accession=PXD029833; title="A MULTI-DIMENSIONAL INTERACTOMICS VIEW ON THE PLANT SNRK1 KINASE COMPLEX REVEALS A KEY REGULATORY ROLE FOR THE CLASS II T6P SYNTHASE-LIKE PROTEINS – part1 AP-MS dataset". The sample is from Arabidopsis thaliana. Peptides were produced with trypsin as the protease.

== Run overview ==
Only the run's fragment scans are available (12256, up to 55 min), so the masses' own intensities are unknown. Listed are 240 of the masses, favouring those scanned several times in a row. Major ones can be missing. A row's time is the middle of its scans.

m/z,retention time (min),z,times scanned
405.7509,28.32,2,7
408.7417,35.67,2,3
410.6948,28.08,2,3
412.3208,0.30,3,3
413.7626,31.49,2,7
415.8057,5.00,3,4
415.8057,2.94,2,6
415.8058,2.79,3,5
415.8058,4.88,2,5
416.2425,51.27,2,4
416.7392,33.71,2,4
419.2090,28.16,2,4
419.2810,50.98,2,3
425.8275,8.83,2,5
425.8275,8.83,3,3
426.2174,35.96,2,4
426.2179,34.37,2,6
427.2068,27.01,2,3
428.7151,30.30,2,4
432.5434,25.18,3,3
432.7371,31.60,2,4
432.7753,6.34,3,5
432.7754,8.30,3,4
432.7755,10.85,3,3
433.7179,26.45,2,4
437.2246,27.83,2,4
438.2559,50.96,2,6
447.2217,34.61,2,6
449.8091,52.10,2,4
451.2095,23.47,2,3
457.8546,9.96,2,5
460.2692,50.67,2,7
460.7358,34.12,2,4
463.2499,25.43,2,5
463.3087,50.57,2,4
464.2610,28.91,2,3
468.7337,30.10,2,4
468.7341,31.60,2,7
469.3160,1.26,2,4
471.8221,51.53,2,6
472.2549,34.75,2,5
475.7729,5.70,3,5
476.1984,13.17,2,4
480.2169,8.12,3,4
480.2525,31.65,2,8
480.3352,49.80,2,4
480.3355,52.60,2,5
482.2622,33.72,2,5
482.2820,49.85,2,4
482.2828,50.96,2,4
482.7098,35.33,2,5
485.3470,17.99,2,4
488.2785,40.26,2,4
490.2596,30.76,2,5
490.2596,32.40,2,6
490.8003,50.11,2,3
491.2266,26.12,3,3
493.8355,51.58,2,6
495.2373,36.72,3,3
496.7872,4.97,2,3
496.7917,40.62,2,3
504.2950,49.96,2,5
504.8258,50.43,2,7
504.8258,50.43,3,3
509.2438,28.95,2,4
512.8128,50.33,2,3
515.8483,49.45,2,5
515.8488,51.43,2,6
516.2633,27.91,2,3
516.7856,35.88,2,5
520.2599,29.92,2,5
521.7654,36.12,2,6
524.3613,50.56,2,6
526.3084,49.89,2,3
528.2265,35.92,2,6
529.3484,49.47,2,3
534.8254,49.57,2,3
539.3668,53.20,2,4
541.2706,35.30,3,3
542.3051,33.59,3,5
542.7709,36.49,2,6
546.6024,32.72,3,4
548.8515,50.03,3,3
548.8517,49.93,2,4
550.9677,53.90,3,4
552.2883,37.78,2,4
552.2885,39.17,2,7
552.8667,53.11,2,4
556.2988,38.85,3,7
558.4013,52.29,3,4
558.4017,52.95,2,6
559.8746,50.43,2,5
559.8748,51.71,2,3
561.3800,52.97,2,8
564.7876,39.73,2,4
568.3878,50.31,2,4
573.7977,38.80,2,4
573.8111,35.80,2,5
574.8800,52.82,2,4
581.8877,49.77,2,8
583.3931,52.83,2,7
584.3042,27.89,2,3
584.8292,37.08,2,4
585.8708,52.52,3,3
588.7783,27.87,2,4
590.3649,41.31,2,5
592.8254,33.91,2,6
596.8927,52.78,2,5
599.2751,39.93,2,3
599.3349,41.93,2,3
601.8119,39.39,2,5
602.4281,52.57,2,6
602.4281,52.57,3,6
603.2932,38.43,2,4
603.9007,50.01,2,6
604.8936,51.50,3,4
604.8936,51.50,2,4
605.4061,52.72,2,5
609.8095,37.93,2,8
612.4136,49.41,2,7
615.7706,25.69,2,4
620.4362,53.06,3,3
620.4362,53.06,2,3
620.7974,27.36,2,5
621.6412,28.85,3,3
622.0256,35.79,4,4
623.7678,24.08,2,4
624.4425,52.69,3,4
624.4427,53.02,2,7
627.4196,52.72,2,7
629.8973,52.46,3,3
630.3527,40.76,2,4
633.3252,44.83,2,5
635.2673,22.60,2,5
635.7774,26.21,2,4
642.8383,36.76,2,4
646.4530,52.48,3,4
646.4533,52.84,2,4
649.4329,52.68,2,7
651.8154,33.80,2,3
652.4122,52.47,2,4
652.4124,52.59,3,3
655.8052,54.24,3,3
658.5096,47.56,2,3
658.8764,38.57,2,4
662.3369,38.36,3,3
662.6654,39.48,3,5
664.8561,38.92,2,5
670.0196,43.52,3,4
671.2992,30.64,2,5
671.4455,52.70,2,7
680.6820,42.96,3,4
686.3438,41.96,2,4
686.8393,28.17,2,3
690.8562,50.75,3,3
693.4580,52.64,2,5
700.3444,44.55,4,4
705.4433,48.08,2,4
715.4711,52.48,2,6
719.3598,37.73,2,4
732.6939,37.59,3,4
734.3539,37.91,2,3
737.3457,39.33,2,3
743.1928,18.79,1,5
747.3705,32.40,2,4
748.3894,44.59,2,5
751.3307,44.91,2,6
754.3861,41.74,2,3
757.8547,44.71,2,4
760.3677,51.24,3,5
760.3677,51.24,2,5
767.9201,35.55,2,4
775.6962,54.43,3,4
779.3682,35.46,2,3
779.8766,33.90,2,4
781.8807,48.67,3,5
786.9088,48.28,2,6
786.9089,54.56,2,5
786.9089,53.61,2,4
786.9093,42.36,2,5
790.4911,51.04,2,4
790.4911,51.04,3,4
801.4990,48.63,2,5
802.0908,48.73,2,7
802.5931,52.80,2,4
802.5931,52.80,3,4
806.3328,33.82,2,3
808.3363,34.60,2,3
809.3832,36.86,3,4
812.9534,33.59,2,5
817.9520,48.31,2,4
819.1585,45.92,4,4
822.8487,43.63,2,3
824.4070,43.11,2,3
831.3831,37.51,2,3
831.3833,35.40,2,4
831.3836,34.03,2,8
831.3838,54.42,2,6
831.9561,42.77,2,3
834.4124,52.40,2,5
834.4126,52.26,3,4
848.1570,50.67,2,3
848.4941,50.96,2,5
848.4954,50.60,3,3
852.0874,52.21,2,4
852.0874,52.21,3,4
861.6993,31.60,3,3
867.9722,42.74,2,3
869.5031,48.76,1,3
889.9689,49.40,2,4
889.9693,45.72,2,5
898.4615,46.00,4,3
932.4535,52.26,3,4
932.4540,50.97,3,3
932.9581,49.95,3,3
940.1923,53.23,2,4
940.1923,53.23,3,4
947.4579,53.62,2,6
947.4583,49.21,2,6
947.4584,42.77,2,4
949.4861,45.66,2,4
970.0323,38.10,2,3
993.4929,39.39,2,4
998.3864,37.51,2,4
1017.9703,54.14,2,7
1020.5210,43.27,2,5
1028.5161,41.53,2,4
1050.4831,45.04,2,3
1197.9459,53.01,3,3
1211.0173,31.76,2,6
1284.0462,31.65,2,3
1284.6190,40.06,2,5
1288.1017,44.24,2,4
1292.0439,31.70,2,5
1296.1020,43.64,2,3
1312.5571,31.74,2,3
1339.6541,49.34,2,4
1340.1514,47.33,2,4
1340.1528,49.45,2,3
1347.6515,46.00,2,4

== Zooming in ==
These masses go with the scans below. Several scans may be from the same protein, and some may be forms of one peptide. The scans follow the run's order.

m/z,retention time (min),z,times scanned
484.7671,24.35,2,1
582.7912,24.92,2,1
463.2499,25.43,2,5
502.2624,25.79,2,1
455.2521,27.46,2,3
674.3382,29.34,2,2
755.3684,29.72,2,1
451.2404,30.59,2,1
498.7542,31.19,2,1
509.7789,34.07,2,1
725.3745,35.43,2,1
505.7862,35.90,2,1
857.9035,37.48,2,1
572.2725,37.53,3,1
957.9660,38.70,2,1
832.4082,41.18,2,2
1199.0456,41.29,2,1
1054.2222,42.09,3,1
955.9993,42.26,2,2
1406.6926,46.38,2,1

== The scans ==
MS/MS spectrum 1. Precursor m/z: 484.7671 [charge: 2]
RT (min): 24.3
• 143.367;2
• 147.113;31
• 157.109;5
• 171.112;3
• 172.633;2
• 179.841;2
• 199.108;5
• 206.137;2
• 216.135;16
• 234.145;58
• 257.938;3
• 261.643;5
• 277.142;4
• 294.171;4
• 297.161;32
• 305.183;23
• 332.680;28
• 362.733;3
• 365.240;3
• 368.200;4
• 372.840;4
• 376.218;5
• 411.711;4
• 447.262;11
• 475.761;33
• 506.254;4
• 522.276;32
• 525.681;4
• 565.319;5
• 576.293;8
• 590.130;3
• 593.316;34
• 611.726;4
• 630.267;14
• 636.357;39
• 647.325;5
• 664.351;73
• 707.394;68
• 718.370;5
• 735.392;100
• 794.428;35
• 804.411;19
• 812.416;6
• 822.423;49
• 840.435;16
Assignment: RHVEAAASK - high
Ions assigned: 735.392 [b7], 664.351 [b6], 707.394 [a7], 234.145 [y2], 822.423 [b8], 636.357 [a6], 794.428 [y8-H2O], 593.316 [b5], 475.761 [precursor-H2O^2+], 297.161 [b5^2+], 522.276 [b4], 147.113 [y1], 332.680 [b6^2+], 305.183 [y3], 804.411 [b8-H2O], 216.135 [y2-H2O], 447.262 [y5], 576.293 [y6], 812.416 [y8], 647.325 [b6-NH3], 261.643 [b4^2+], 718.370 [b7-NH3], 376.218 [y4], 565.319 [a5], 368.200 [b7^2+], 277.142 [b2-NH3], 411.711 [b8^2+], 294.171 [b2], 365.240 [a3]

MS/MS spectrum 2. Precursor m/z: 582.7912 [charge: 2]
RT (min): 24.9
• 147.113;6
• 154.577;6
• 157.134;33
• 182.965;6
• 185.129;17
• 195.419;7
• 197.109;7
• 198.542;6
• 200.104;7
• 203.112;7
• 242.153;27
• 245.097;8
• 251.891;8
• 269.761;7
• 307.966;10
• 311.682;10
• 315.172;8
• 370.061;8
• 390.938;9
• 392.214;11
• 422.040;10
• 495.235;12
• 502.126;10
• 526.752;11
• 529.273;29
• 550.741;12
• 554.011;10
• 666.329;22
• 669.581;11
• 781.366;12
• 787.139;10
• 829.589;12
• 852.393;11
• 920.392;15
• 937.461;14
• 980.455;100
Assignment: LAGAADHHGSTK - high
Ions assigned: 980.455 [y10], 157.134 [a2], 529.273 [y5], 242.153 [b3], 666.329 [y6], 185.129 [b2], 781.366 [y7], 392.214 [y4], 852.393 [y8], 200.104 [int. AGA], 147.113 [y1]

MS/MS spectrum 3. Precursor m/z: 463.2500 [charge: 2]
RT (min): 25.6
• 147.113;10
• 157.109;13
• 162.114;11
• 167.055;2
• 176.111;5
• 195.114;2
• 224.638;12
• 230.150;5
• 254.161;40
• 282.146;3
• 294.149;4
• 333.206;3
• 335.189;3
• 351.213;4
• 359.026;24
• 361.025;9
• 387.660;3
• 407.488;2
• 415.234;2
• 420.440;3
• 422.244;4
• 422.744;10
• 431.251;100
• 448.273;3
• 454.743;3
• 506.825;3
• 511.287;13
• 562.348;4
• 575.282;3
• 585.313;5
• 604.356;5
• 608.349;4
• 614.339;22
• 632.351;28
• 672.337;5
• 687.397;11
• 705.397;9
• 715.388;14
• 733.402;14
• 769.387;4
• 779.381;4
Assignment: RPPPPSM[Oxidation]K - high
Ions assigned: 431.251 [precursor-CH4SO^2+], 254.161 [b2], 632.351 [b6], 614.339 [b6-H2O], 715.388 [b7-CH4SO], 511.287 [y5-CH4SO], 224.638 [b4^2+], 147.113 [y1], 705.397 [y7-CH4SO], 604.356 [a6], 672.337 [y6], 230.150 [y2-CH4SO], 294.149 [y2], 779.381 [b7], 769.387 [y7], 351.213 [b3], 575.282 [y5], 448.273 [b4], 333.206 [b3-H2O], 454.743 [precursor-NH3^2+], 282.146 [int. PPS]

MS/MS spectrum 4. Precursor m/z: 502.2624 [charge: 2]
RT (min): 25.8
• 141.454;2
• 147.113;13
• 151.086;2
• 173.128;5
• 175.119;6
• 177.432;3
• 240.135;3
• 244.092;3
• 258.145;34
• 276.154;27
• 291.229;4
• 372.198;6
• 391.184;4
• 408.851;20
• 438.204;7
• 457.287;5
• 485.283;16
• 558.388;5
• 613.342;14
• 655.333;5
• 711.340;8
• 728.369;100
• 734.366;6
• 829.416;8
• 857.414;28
Assignment: RNTIQDEK - high
Ions assigned: 728.369 [b6], 258.145 [y2-H2O], 857.414 [b7], 276.154 [y2], 485.283 [b4], 613.342 [b5], 147.113 [y1], 829.416 [y7-H2O], 711.340 [b6-NH3], 372.198 [b3], 457.287 [a4], 391.184 [y3], 244.092 [int. QD]

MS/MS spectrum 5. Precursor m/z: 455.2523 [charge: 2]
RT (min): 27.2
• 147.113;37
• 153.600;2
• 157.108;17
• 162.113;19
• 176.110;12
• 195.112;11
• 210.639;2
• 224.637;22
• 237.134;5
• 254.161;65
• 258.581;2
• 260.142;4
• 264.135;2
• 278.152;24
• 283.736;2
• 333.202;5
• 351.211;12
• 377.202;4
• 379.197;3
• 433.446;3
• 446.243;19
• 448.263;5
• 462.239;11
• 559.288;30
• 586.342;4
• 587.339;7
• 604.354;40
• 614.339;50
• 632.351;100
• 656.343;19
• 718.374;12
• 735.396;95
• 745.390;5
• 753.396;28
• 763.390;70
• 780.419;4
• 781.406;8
Compared with scan 3, this peptide measures about 16.00 Da lighter. Recurring here: that scan's b2, b3, b4, b4^2+, b6 and y1. Moved by the same mass: scan 3's b7 to 763.390, y2 to 278.152, y5 to 559.288, y6 to 656.343, y7 to 753.396.
Assignment: RPPPPSMK - high
Ions assigned: 632.351 [b6], 735.396 [a7], 763.390 [b7], 254.161 [b2], 614.339 [b6-H2O], 604.354 [a6], 147.113 [y1], 559.288 [y5], 753.396 [y7], 278.152 [y2], 224.637 [b4^2+], 446.243 [precursor-H2O^2+], 656.343 [y6], 351.211 [b3], 195.112 [int. PP], 462.239 [y4], 448.263 [b4], 333.202 [b3-H2O], 237.134 [b2-NH3], 377.202 [y7^2+], 260.142 [y2-H2O], 379.197 [int. PPPS]

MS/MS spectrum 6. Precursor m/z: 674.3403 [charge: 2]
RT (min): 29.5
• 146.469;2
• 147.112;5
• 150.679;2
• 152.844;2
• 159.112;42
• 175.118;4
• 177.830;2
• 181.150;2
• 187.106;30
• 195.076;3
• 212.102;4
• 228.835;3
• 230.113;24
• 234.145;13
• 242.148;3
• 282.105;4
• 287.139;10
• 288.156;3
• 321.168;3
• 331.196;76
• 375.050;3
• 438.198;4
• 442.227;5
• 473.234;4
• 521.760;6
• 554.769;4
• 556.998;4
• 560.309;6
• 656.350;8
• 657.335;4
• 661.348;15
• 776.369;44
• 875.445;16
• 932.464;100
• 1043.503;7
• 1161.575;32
Assignment: SVTQGVDTTQPSK - high
Ions assigned: 932.464 [y9], 331.196 [y3], 776.369 [y7], 159.112 [a2], 1161.575 [y11], 187.106 [b2], 230.113 [int. TQ], 875.445 [y8], 661.348 [y6], 234.145 [y2], 1043.503 [y10-NH3], 521.760 [y10-H2O^2+], 560.309 [y5], 147.112 [y1], 442.227 [y4-NH3], 212.102 [int. TQ-H2O], 473.234 [b5], 288.156 [b3]

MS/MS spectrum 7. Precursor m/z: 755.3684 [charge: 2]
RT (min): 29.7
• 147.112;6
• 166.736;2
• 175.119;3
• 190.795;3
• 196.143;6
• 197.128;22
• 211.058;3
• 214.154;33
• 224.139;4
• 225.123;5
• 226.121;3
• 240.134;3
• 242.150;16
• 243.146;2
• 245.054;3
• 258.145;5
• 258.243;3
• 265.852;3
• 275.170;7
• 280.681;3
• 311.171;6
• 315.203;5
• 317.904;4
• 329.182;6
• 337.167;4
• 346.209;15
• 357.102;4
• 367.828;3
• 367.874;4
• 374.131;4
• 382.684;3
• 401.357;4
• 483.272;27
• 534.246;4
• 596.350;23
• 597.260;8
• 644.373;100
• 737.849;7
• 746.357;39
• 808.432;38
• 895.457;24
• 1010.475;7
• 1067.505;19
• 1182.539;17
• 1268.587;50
Assignment: QLSNGDSPDIHAQK - high
Ions assigned: 1268.587 [y12], 746.357 [precursor-H2O^2+], 808.432 [y7], 214.154 [a2], 483.272 [y4], 895.457 [y8], 596.350 [y5], 1067.505 [y10], 242.150 [b2], 346.209 [y3], 597.260 [b6-H2O], 1010.475 [y9], 275.170 [y2], 329.182 [b3], 147.112 [y1], 311.171 [b3-H2O], 225.123 [b2-NH3], 258.145 [y2-NH3], 224.139 [b2-H2O], 374.131 [int. SNGD]

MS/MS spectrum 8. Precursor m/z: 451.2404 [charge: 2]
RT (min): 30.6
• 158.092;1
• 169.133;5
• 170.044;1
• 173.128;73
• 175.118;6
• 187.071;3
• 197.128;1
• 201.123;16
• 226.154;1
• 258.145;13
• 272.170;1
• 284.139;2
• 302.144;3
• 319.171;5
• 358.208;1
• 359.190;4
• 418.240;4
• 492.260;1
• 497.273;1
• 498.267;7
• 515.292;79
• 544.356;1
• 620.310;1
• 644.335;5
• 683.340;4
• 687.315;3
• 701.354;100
Assignment: SIGEPVSGR - high
Ions assigned: 701.354 [y7], 515.292 [y5], 173.128 [a2], 201.123 [b2], 258.145 [b3], 498.267 [y5-NH3], 175.118 [y1], 319.171 [y3], 169.133 [int. PV-CO], 644.335 [y6], 418.240 [y4], 683.340 [y7-H2O], 302.144 [y3-NH3], 187.071 [int. GE], 197.128 [int. PV], 158.092 [y1-NH3]

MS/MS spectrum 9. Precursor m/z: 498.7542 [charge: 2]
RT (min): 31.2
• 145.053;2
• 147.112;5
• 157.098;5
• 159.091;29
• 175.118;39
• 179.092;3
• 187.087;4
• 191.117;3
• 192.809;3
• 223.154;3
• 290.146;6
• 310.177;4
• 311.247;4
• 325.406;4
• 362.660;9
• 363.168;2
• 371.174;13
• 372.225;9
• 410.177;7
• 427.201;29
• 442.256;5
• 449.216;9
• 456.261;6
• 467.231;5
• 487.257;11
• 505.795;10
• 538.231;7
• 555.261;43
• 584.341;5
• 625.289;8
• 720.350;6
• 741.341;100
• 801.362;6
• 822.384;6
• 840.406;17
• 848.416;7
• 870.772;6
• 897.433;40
Assignment: VGVWQHDR - high
Ions assigned: 741.341 [y5], 555.261 [y4], 897.433 [y7], 175.118 [y1], 159.091 [Imm-W], 427.201 [y3], 840.406 [y6], 371.174 [y5^2+], 362.660 [y5-NH3^2+], 449.216 [y7^2+], 538.231 [y4-NH3], 410.177 [y3-NH3], 822.384 [b7], 290.146 [y2], 157.098 [b2]

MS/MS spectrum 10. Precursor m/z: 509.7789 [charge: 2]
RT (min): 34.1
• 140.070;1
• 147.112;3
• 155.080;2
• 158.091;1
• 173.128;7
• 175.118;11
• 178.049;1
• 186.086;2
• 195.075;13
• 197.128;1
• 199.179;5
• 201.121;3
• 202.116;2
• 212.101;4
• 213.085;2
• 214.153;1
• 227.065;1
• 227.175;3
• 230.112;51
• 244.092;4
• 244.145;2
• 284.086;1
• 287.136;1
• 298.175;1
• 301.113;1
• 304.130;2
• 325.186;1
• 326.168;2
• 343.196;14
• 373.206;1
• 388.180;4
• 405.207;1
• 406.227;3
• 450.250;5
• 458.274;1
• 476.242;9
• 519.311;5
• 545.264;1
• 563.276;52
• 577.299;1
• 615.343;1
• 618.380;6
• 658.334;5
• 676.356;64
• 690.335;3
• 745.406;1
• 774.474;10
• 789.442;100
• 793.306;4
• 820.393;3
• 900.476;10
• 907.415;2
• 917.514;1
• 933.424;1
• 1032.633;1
Assignment: TQLLSATER - high
Ions assigned: 789.442 [y7], 676.356 [y6], 563.276 [y5], 230.112 [b2], 343.196 [b3], 175.118 [y1], 900.476 [y8-NH3], 476.242 [y4], 173.128 [int. LS-CO], 450.250 [y8-H2O^2+], 199.179 [int. LL-CO], 212.101 [b2-H2O], 388.180 [y3-NH3], 227.175 [int. LL], 201.121 [int. LS], 213.085 [b2-NH3], 326.168 [b3-NH3], 202.116 [a2], 545.264 [y5-H2O], 405.207 [y3], 373.206 [int. LSAT], 158.091 [y1-NH3], 325.186 [b3-H2O], 287.136 [y2-NH3]

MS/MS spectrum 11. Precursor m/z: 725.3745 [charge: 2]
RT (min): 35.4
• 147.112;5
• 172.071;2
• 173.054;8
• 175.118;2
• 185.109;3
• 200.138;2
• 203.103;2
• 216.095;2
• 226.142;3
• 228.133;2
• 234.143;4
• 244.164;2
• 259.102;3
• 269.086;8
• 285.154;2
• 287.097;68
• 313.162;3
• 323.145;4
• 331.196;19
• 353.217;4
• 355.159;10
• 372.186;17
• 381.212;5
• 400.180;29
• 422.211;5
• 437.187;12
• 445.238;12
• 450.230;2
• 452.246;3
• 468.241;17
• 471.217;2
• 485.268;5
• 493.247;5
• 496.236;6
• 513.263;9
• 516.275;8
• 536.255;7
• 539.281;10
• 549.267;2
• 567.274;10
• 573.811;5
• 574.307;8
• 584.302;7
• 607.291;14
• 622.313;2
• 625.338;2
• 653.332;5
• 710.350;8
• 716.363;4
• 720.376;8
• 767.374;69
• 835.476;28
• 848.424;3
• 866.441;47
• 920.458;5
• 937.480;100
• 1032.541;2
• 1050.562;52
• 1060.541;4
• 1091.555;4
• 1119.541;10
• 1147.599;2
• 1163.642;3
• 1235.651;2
Assignment: DGNLLAVGGHANPSK - high
Ions assigned: 937.480 [y10], 767.374 [y8], 287.097 [b3], 1050.562 [y11], 866.441 [y9], 400.180 [b4], 331.196 [y3], 372.186 [a4], 445.238 [y4], 567.274 [b6-NH3], 1119.541 [b12], 513.263 [b5], 710.350 [y7], 173.054 [b2], 269.086 [b3-H2O], 516.275 [y5], 584.302 [b6], 496.236 [b5-NH3], 920.458 [y10-NH3], 485.268 [a5], 653.332 [y6], 147.112 [y1], 573.811 [y12-NH3^2+], 323.145 [int. HAN], 716.363 [precursor-H2O^2+], 1091.555 [a12], 234.143 [y2], 1163.642 [y12], 848.424 [y9-H2O], 259.102 [a3], 285.154 [int. GNL], 228.133 [int. NL], 172.071 [int. GN], 200.138 [int. NL-CO]

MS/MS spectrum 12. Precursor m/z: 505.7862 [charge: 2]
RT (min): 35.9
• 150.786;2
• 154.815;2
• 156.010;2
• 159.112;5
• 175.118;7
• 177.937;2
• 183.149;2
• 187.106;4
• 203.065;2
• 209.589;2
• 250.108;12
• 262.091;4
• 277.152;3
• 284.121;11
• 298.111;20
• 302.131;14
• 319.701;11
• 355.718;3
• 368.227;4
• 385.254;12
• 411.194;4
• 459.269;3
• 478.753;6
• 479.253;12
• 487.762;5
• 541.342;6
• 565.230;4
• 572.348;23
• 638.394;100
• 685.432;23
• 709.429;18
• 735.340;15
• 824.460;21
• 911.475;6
Assignment: VSDAPGVPLR - high
Ions assigned: 638.394 [y6], 824.460 [y8], 709.429 [y7], 302.131 [b3], 385.254 [y3], 319.701 [y6^2+], 284.121 [b3-H2O], 175.118 [y1], 541.342 [y5], 159.112 [a2], 368.227 [y3-NH3], 187.106 [b2], 203.065 [int. SD]

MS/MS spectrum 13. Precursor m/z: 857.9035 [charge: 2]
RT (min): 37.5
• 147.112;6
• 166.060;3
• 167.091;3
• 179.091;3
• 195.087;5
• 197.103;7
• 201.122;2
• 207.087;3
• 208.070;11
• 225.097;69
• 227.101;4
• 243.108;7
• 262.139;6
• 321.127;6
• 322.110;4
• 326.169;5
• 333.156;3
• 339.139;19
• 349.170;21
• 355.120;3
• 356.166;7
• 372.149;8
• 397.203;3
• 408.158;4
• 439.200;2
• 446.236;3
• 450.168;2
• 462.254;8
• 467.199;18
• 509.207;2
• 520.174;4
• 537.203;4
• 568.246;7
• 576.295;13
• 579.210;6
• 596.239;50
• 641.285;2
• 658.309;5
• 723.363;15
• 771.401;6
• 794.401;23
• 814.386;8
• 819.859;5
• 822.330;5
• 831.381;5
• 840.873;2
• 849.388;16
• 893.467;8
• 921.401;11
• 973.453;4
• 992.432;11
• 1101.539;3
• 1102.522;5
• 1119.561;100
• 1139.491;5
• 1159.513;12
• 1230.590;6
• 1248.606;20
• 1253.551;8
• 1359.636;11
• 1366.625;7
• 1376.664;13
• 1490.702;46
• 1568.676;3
Assignment: SHNQEPEVAFNISDK - high
Ions assigned: 1119.561 [y10], 225.097 [b2], 596.239 [b5], 1490.702 [y13], 794.401 [y7], 349.170 [y3], 1248.606 [y11], 339.139 [b3], 467.199 [b4], 849.388 [precursor-NH3^2+], 723.363 [y6], 576.295 [y5], 1376.664 [y12], 992.432 [b9], 1359.636 [y12-NH3], 921.401 [b8], 1253.551 [b11], 372.149 [int. NQE], 893.467 [y8], 814.386 [y14^2+], 462.254 [y4], 243.108 [int. NQ], 1366.625 [b12], 197.103 [a2], 568.246 [a5], 1230.590 [y11-H2O], 262.139 [y2], 321.127 [b3-H2O], 579.210 [b5-NH3], 147.112 [y1], 1139.491 [b10], 822.330 [b7], 326.169 [int. PEV], 1102.522 [y10-NH3], 227.101 [int. EP], 322.110 [b3-NH3], 333.156 [int. AFN], 207.087 [b2-H2O], 1568.676 [b14], 397.203 [int. PEVA], 446.236 [int. AFNI], 1101.539 [y10-H2O], 201.122 [int. IS], 439.200 [a4], 509.207 [int. HNQE], 450.168 [b4-NH3]

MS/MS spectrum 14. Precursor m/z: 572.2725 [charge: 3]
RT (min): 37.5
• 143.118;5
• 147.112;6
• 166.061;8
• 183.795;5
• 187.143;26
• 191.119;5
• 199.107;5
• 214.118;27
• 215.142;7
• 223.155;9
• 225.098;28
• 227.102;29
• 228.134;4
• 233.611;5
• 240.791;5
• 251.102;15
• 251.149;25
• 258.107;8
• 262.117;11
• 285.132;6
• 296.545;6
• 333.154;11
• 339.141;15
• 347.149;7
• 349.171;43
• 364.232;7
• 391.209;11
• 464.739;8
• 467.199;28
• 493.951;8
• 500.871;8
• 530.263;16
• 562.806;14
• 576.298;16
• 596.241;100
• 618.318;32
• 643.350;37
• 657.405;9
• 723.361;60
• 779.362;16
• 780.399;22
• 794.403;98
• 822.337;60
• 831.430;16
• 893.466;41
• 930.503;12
The same neutral mass as scan 13, at another charge and at about the same time. Shared peaks include scan 13's b5, b7, y1, y3, y5, y6, y7 and y8.
Assignment: SHNQEPEVAFNISDK - high
Ions assigned: 596.241 [b5], 794.403 [y7], 822.337 [b7], 723.361 [y6], 349.171 [y3], 893.466 [y8], 227.102 [int. EP], 225.098 [b2], 467.199 [b4], 576.298 [y5], 339.141 [b3], 333.154 [int. AFN], 262.117 [int. FN], 258.107 [int. QE], 347.149 [b6^2+], 147.112 [y1], 199.107 [int. EP-CO], 228.134 [int. NI]

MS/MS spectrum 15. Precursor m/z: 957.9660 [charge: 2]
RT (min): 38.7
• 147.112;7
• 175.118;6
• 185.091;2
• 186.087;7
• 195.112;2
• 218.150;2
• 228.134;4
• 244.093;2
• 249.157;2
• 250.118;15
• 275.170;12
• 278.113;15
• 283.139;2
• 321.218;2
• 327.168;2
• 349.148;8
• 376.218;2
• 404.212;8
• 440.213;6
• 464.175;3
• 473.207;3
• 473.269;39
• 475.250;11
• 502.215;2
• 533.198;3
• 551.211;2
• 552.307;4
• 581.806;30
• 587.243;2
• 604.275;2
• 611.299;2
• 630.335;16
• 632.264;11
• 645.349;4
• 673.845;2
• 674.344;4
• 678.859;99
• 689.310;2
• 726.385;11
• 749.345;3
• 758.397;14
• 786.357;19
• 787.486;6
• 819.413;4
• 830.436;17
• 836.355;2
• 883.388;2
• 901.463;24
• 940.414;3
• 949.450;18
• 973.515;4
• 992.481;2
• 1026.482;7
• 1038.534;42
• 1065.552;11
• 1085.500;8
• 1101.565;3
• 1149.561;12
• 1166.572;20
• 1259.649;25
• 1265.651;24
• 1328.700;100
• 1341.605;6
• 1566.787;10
Assignment: NYADSVVQHAGQAVAEGAK - high
Ions assigned: 1038.534 [y11], 1265.651 [y13], 901.463 [y10], 1166.572 [y12], 949.450 [precursor-NH3^2+], 830.436 [y9], 278.113 [b2], 250.118 [a2], 275.170 [y3], 1149.561 [y12-NH3], 475.250 [y5], 632.264 [b6-H2O], 726.385 [y15^2+], 1566.787 [y16], 349.148 [b3], 404.212 [y4], 1085.500 [b10], 186.087 [int. GQ], 147.112 [y1], 1341.605 [b13], 819.413 [y17^2+], 645.349 [y7], 674.344 [y14-NH3^2+], 228.134 [int. VQ], 749.345 [b7], 533.198 [b5-H2O], 464.175 [b4], 551.211 [b5], 218.150 [y2]

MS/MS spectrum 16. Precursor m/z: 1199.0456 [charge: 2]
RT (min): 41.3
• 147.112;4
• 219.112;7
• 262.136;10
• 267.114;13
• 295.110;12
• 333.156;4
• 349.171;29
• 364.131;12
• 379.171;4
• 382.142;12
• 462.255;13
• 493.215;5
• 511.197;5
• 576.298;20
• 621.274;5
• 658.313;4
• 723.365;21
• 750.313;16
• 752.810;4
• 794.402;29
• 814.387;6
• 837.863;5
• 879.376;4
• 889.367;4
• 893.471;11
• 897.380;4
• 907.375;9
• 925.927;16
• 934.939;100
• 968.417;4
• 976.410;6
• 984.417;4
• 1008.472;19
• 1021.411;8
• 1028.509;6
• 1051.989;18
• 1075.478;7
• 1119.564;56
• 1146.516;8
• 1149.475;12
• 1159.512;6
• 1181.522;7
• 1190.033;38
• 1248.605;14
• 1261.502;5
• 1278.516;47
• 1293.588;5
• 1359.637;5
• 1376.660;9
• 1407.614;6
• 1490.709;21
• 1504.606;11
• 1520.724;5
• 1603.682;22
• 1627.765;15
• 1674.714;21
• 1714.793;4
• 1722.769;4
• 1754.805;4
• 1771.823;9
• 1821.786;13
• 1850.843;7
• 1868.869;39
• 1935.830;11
Against scan 14, the neutral mass is about 682.28 Da heavier. The peaks in common include scan 14's y1, y3, y5, y6, y7 and y8. Moved by the same mass: that scan's b2 to 907.375 (b8 here), b3 to 1021.411 (b9 here), b4 to 1149.475 (b10 here), b5 to 1278.516 (b11 here), b7 to 1504.606 (b13 here).
Assignment: YMSFPGSHNQEPEVAFNISDK - high
Ions assigned: 934.939 [y17^2+], 1119.564 [y10], 1278.516 [b11], 1868.869 [y17], 1190.033 [precursor-H2O^2+], 349.171 [y3], 794.402 [y7], 1603.682 [b14], 1490.709 [y13], 723.365 [y6], 1674.714 [b15], 576.298 [y5], 1008.472 [y18^2+], 1051.989 [y19^2+], 925.927 [y17-H2O^2+], 1627.765 [y14], 1248.605 [y11], 462.255 [y4], 1821.786 [b16], 267.114 [a2], 382.142 [b3], 364.131 [b3-H2O], 295.110 [b2], 1149.475 [b10], 1504.606 [b13], 1935.830 [b17], 893.471 [y8], 262.136 [y2], 1771.823 [y16], 907.375 [b8], 1376.660 [y12], 1021.411 [b9], 219.112 [int. AF], 814.387 [y14^2+], 1261.502 [b11-NH3], 511.197 [b4-H2O], 1359.637 [y12-NH3], 621.274 [int. PGSHNQ], 493.215 [int. PGSHN], 837.863 [b15^2+], 147.112 [y1], 968.417 [b17^2+], 879.376 [a8], 752.810 [b13^2+], 379.171 [int. PGSH], 1714.793 [y15], 1754.805 [y16-NH3], 889.367 [b8-H2O], 658.313 [int. PEVAFN], 333.156 [int. AFN]

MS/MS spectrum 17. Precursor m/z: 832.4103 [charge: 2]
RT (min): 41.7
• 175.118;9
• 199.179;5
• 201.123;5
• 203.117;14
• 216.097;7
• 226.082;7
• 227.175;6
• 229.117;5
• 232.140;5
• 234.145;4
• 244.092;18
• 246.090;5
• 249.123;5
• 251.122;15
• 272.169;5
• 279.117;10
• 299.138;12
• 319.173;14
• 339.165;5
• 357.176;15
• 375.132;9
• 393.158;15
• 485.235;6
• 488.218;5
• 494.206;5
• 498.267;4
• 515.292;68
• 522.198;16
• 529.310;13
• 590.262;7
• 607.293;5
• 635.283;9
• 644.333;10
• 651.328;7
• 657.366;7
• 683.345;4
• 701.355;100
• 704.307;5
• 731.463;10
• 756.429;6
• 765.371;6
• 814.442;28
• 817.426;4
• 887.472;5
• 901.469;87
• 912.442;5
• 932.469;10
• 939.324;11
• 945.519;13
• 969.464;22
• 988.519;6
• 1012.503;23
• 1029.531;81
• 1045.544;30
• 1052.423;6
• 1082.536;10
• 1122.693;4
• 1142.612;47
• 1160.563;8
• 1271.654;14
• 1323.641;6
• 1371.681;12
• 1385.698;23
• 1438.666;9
Relative to scan 8, this peptide measures about 762.34 Da heavier. The peaks in common include scan 8's y1, y3, y5, y6 and y7.
Assignment: FMNELQSIGEPVSGR - high
Ions assigned: 701.355 [y7], 901.469 [y9], 1029.531 [y10], 515.292 [y5], 1142.612 [y11], 814.442 [y8], 1385.698 [y13], 1012.503 [y10-NH3], 244.092 [int. NE], 522.198 [b4], 357.176 [int. NEL], 251.122 [a2], 393.158 [b3], 1271.654 [y12], 319.173 [y3], 644.333 [y6], 279.117 [b2], 175.118 [y1], 375.132 [int. MNE], 635.283 [b5], 226.082 [int. NE-H2O], 216.097 [int. QS], 485.235 [int. NELQ], 607.293 [a5], 494.206 [a4], 246.090 [int. MN], 488.218 [int. MNEL], 232.140 [y2], 201.123 [int. SI], 339.165 [int. NEL-H2O], 683.345 [y7-H2O], 498.267 [y5-NH3]

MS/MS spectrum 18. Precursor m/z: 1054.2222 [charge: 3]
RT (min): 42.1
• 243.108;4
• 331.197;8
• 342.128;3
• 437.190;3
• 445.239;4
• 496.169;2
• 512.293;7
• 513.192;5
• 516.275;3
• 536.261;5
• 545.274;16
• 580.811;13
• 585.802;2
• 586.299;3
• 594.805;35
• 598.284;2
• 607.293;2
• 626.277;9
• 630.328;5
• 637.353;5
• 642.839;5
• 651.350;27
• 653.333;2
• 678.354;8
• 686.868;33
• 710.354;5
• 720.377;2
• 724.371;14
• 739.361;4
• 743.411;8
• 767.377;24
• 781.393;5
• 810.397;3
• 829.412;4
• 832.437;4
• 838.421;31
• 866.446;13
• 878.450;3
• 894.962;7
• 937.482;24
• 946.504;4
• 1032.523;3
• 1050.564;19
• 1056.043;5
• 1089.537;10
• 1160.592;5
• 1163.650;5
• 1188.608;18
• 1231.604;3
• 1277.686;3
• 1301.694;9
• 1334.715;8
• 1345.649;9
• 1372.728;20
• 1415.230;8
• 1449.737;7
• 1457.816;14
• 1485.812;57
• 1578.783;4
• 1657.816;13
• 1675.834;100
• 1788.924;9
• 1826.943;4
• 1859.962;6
Against scan 11, this peptide measures about 1710.91 Da heavier. Shared peaks include that scan's y5, y6, y7, y8, y9, y10, y11 and y12.
Assignment: NQIRPDGPPGGVLALPEDGNLLAVGGHANPSK - high
Ions assigned: 1675.834 [y17], 1485.812 [b15], 594.805 [b12^2+], 686.868 [b14^2+], 838.421 [y17^2+], 651.350 [b13^2+], 767.377 [y8], 937.482 [y10], 1372.728 [b14], 1050.564 [y11], 1188.608 [b12], 545.274 [b11^2+], 1457.816 [a15], 724.371 [b6], 866.446 [y9], 1657.816 [y17-H2O], 1089.537 [b11], 1301.694 [b13], 626.277 [int. PEDGNL], 1788.924 [y18], 1334.715 [y14], 743.411 [b15^2+], 331.197 [y3], 678.354 [b14-NH3^2+], 1449.737 [y15], 894.962 [y18^2+], 512.293 [b4], 1859.962 [y19], 1056.043 [b21^2+], 1163.650 [y12], 710.354 [y7], 781.393 [b7], 513.192 [int. PEDGN], 642.839 [b13-NH3^2+], 829.412 [y17-H2O^2+], 243.108 [b2], 445.239 [y4], 1578.783 [y16], 1826.943 [b18], 342.128 [int. PED], 586.299 [b12-NH3^2+], 1032.523 [b10], 1277.686 [y13], 516.275 [y5], 878.450 [b8], 585.802 [b12-H2O^2+], 653.333 [y6]

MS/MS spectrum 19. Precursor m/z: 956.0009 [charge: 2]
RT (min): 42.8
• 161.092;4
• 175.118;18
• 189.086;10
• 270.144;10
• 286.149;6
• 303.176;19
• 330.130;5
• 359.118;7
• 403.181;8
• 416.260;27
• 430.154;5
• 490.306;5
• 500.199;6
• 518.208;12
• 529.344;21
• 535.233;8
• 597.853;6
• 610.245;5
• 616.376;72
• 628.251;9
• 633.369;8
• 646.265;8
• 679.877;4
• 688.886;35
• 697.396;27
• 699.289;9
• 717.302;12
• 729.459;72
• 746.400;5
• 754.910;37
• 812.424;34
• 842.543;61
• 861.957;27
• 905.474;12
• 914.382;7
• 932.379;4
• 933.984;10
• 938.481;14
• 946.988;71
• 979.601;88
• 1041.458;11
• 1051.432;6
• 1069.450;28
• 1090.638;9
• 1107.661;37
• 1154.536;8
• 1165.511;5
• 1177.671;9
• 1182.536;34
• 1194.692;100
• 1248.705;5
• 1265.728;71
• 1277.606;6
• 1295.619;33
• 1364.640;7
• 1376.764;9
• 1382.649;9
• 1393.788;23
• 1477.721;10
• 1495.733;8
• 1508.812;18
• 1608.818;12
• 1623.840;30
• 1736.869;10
Assignment: TSVDDQASQHLLSLLQR - high
Ions assigned: 1194.692 [y10], 979.601 [y8], 729.459 [y6], 616.376 [y5], 1265.728 [y11], 946.988 [precursor-H2O^2+], 842.543 [y7], 1107.661 [y9], 754.910 [y13^2+], 688.886 [y12-NH3^2+], 1182.536 [b11], 812.424 [y14^2+], 1295.619 [b12], 1623.840 [y14], 1069.450 [b10], 861.957 [y15^2+], 416.260 [y3], 697.396 [y12^2+], 1393.788 [y12], 529.344 [y4], 303.176 [y2], 175.118 [y1], 1508.812 [y13], 1608.818 [b15], 905.474 [y16^2+], 717.302 [b7], 518.208 [b5], 1041.458 [a10], 1736.869 [b16], 189.086 [b2], 1477.721 [b14-H2O], 270.144 [b3-H2O], 628.251 [b6-H2O], 1382.649 [b13], 699.289 [b7-H2O], 1376.764 [y12-NH3], 1177.671 [y10-NH3], 1090.638 [y9-NH3], 633.369 [y11^2+], 535.233 [b10^2+], 403.181 [b4], 1495.733 [b14], 1154.536 [a11], 646.265 [b6], 1364.640 [b13-H2O], 359.118 [int. DDQ], 914.382 [b9-H2O], 1051.432 [b10-H2O], 597.853 [y10^2+], 1277.606 [b12-H2O], 286.149 [y2-NH3], 500.199 [b5-H2O], 330.130 [int. VDD], 1248.705 [y11-NH3], 1165.511 [b11-NH3], 490.306 [y8^2+], 746.400 [y13-NH3^2+], 430.154 [int. DDQA], 161.092 [a2]

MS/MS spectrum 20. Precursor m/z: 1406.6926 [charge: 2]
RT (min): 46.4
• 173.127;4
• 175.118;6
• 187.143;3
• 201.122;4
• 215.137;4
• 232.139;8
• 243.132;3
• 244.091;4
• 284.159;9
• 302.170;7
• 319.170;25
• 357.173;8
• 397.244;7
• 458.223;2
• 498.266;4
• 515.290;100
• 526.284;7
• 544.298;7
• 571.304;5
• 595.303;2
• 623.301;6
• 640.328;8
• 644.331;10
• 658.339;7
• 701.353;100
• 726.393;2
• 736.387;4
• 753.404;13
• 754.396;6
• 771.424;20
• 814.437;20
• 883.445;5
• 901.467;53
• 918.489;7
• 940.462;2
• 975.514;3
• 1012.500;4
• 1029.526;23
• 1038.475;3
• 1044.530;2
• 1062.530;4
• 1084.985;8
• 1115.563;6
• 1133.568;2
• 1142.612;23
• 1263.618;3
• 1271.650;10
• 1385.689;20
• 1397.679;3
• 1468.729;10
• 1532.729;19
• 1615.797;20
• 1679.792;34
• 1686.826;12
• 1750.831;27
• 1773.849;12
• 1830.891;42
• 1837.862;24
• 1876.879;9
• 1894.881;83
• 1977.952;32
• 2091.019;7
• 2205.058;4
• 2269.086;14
Relative to scan 17, the neutral mass is about 1148.56 Da heavier. Shared peaks include scan 17's y6, y7, y8, y9, y10, y11, y12 and y13.
Assignment: SLTLENLFGSAFM[Oxidation]NELQSIGEPVSGR - high
Ions assigned: 701.353 [y7], 515.290 [y5], 1894.881 [y18], 901.467 [y9], 1830.891 [y18-CH4SO], 1679.792 [y15], 1977.952 [y19-CH4SO], 1750.831 [y16], 319.170 [y3], 1837.862 [y17], 1029.526 [y10], 1142.612 [y11], 1615.797 [y15-CH4SO], 1385.689 [y13], 814.437 [y8], 771.424 [b7], 1532.729 [y14], 2269.086 [y21], 753.404 [b7-H2O], 1686.826 [y16-CH4SO], 1468.729 [y14-CH4SO], 644.331 [y6], 1271.650 [y12], 1876.879 [y18-H2O], 284.159 [b3-H2O], 640.328 [b6-H2O], 357.173 [int. LEN], 232.139 [y2], 526.284 [b5-H2O], 658.339 [b6], 918.489 [b8], 397.244 [b4-H2O], 544.298 [b5], 302.170 [b3], 175.118 [y1], 754.396 [b7-NH3], 1115.563 [b11-H2O], 215.137 [int. LT], 1012.500 [y10-NH3], 498.266 [y5-NH3], 1062.530 [b10], 201.122 [b2], 173.127 [a2], 244.091 [int. EN], 187.143 [int. LT-CO], 243.132 [int. LE], 975.514 [b9], 1263.618 [b12-NH3], 1397.679 [precursor-H2O^2+], 458.223 [int. TLEN], 1133.568 [b11], 1044.530 [b10-H2O]

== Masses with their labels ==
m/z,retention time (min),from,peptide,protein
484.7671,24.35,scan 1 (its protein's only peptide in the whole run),RHVEAAASK,SKP1A (rests on one peptide)
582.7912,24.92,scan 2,LAGAADHHGSTK,hypothetical protein (A0A178VP30)
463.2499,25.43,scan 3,RPPPPSM[Oxidation]K,CBE1
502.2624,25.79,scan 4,RNTIQDEK,HSP70-1
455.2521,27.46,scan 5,RPPPPSMK,CBE1
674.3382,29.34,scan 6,SVTQGVDTTQPSK,-
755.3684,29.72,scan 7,QLSNGDSPDIHAQK,At5g13560 (Q8GY46)
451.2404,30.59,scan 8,SIGEPVSGR,CBE1
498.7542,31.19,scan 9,VGVWQHDR,HSP70-1 (or a close relative)
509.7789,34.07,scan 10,TQLLSATER,CBE1
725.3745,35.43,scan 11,DGNLLAVGGHANPSK,CBE1
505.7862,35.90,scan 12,VSDAPGVPLR,CBE1
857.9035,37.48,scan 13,SHNQEPEVAFNISDK,CBE1
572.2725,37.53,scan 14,SHNQEPEVAFNISDK,CBE1
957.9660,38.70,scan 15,NYADSVVQHAGQAVAEGAK,At5g13560 (Q8GY46)
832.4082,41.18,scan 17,FMNELQSIGEPVSGR,CBE1
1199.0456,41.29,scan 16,YMSFPGSHNQEPEVAFNISDK,CBE1
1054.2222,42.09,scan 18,NQIRPDGPPGGVLALPEDGNLLAVGGHANPSK,CBE1
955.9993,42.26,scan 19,TSVDDQASQHLLSLLQR,CBE1
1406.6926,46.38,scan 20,SLTLENLFGSAFM[Oxidation]NELQSIGEPVSGR,CBE1

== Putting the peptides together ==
- Scans 3, 5, 8, 10, 11, 12, 13, 14, 16, 17, 18, 19 and 20: 11 peptides of Chorismate synthase (CBE1, Q56YR0). These scans cover residues 602-618, 627-643, 664-689, 692-701 and 713-765 of its 991 residues.
- Scans 4 and 9: 2 peptides of Heat shock 70 kDa protein 1 (HSP70-1, P22953). These scans cover residues 21-28 and 556-563 of its 651 residues. 1 of the peptides could also come from a close relative.
- Scans 7 and 15: 2 peptides of At5g13560 (At5g13560, Q8GY46). These scans cover residues 26-44 and 288-301 of its 679 residues.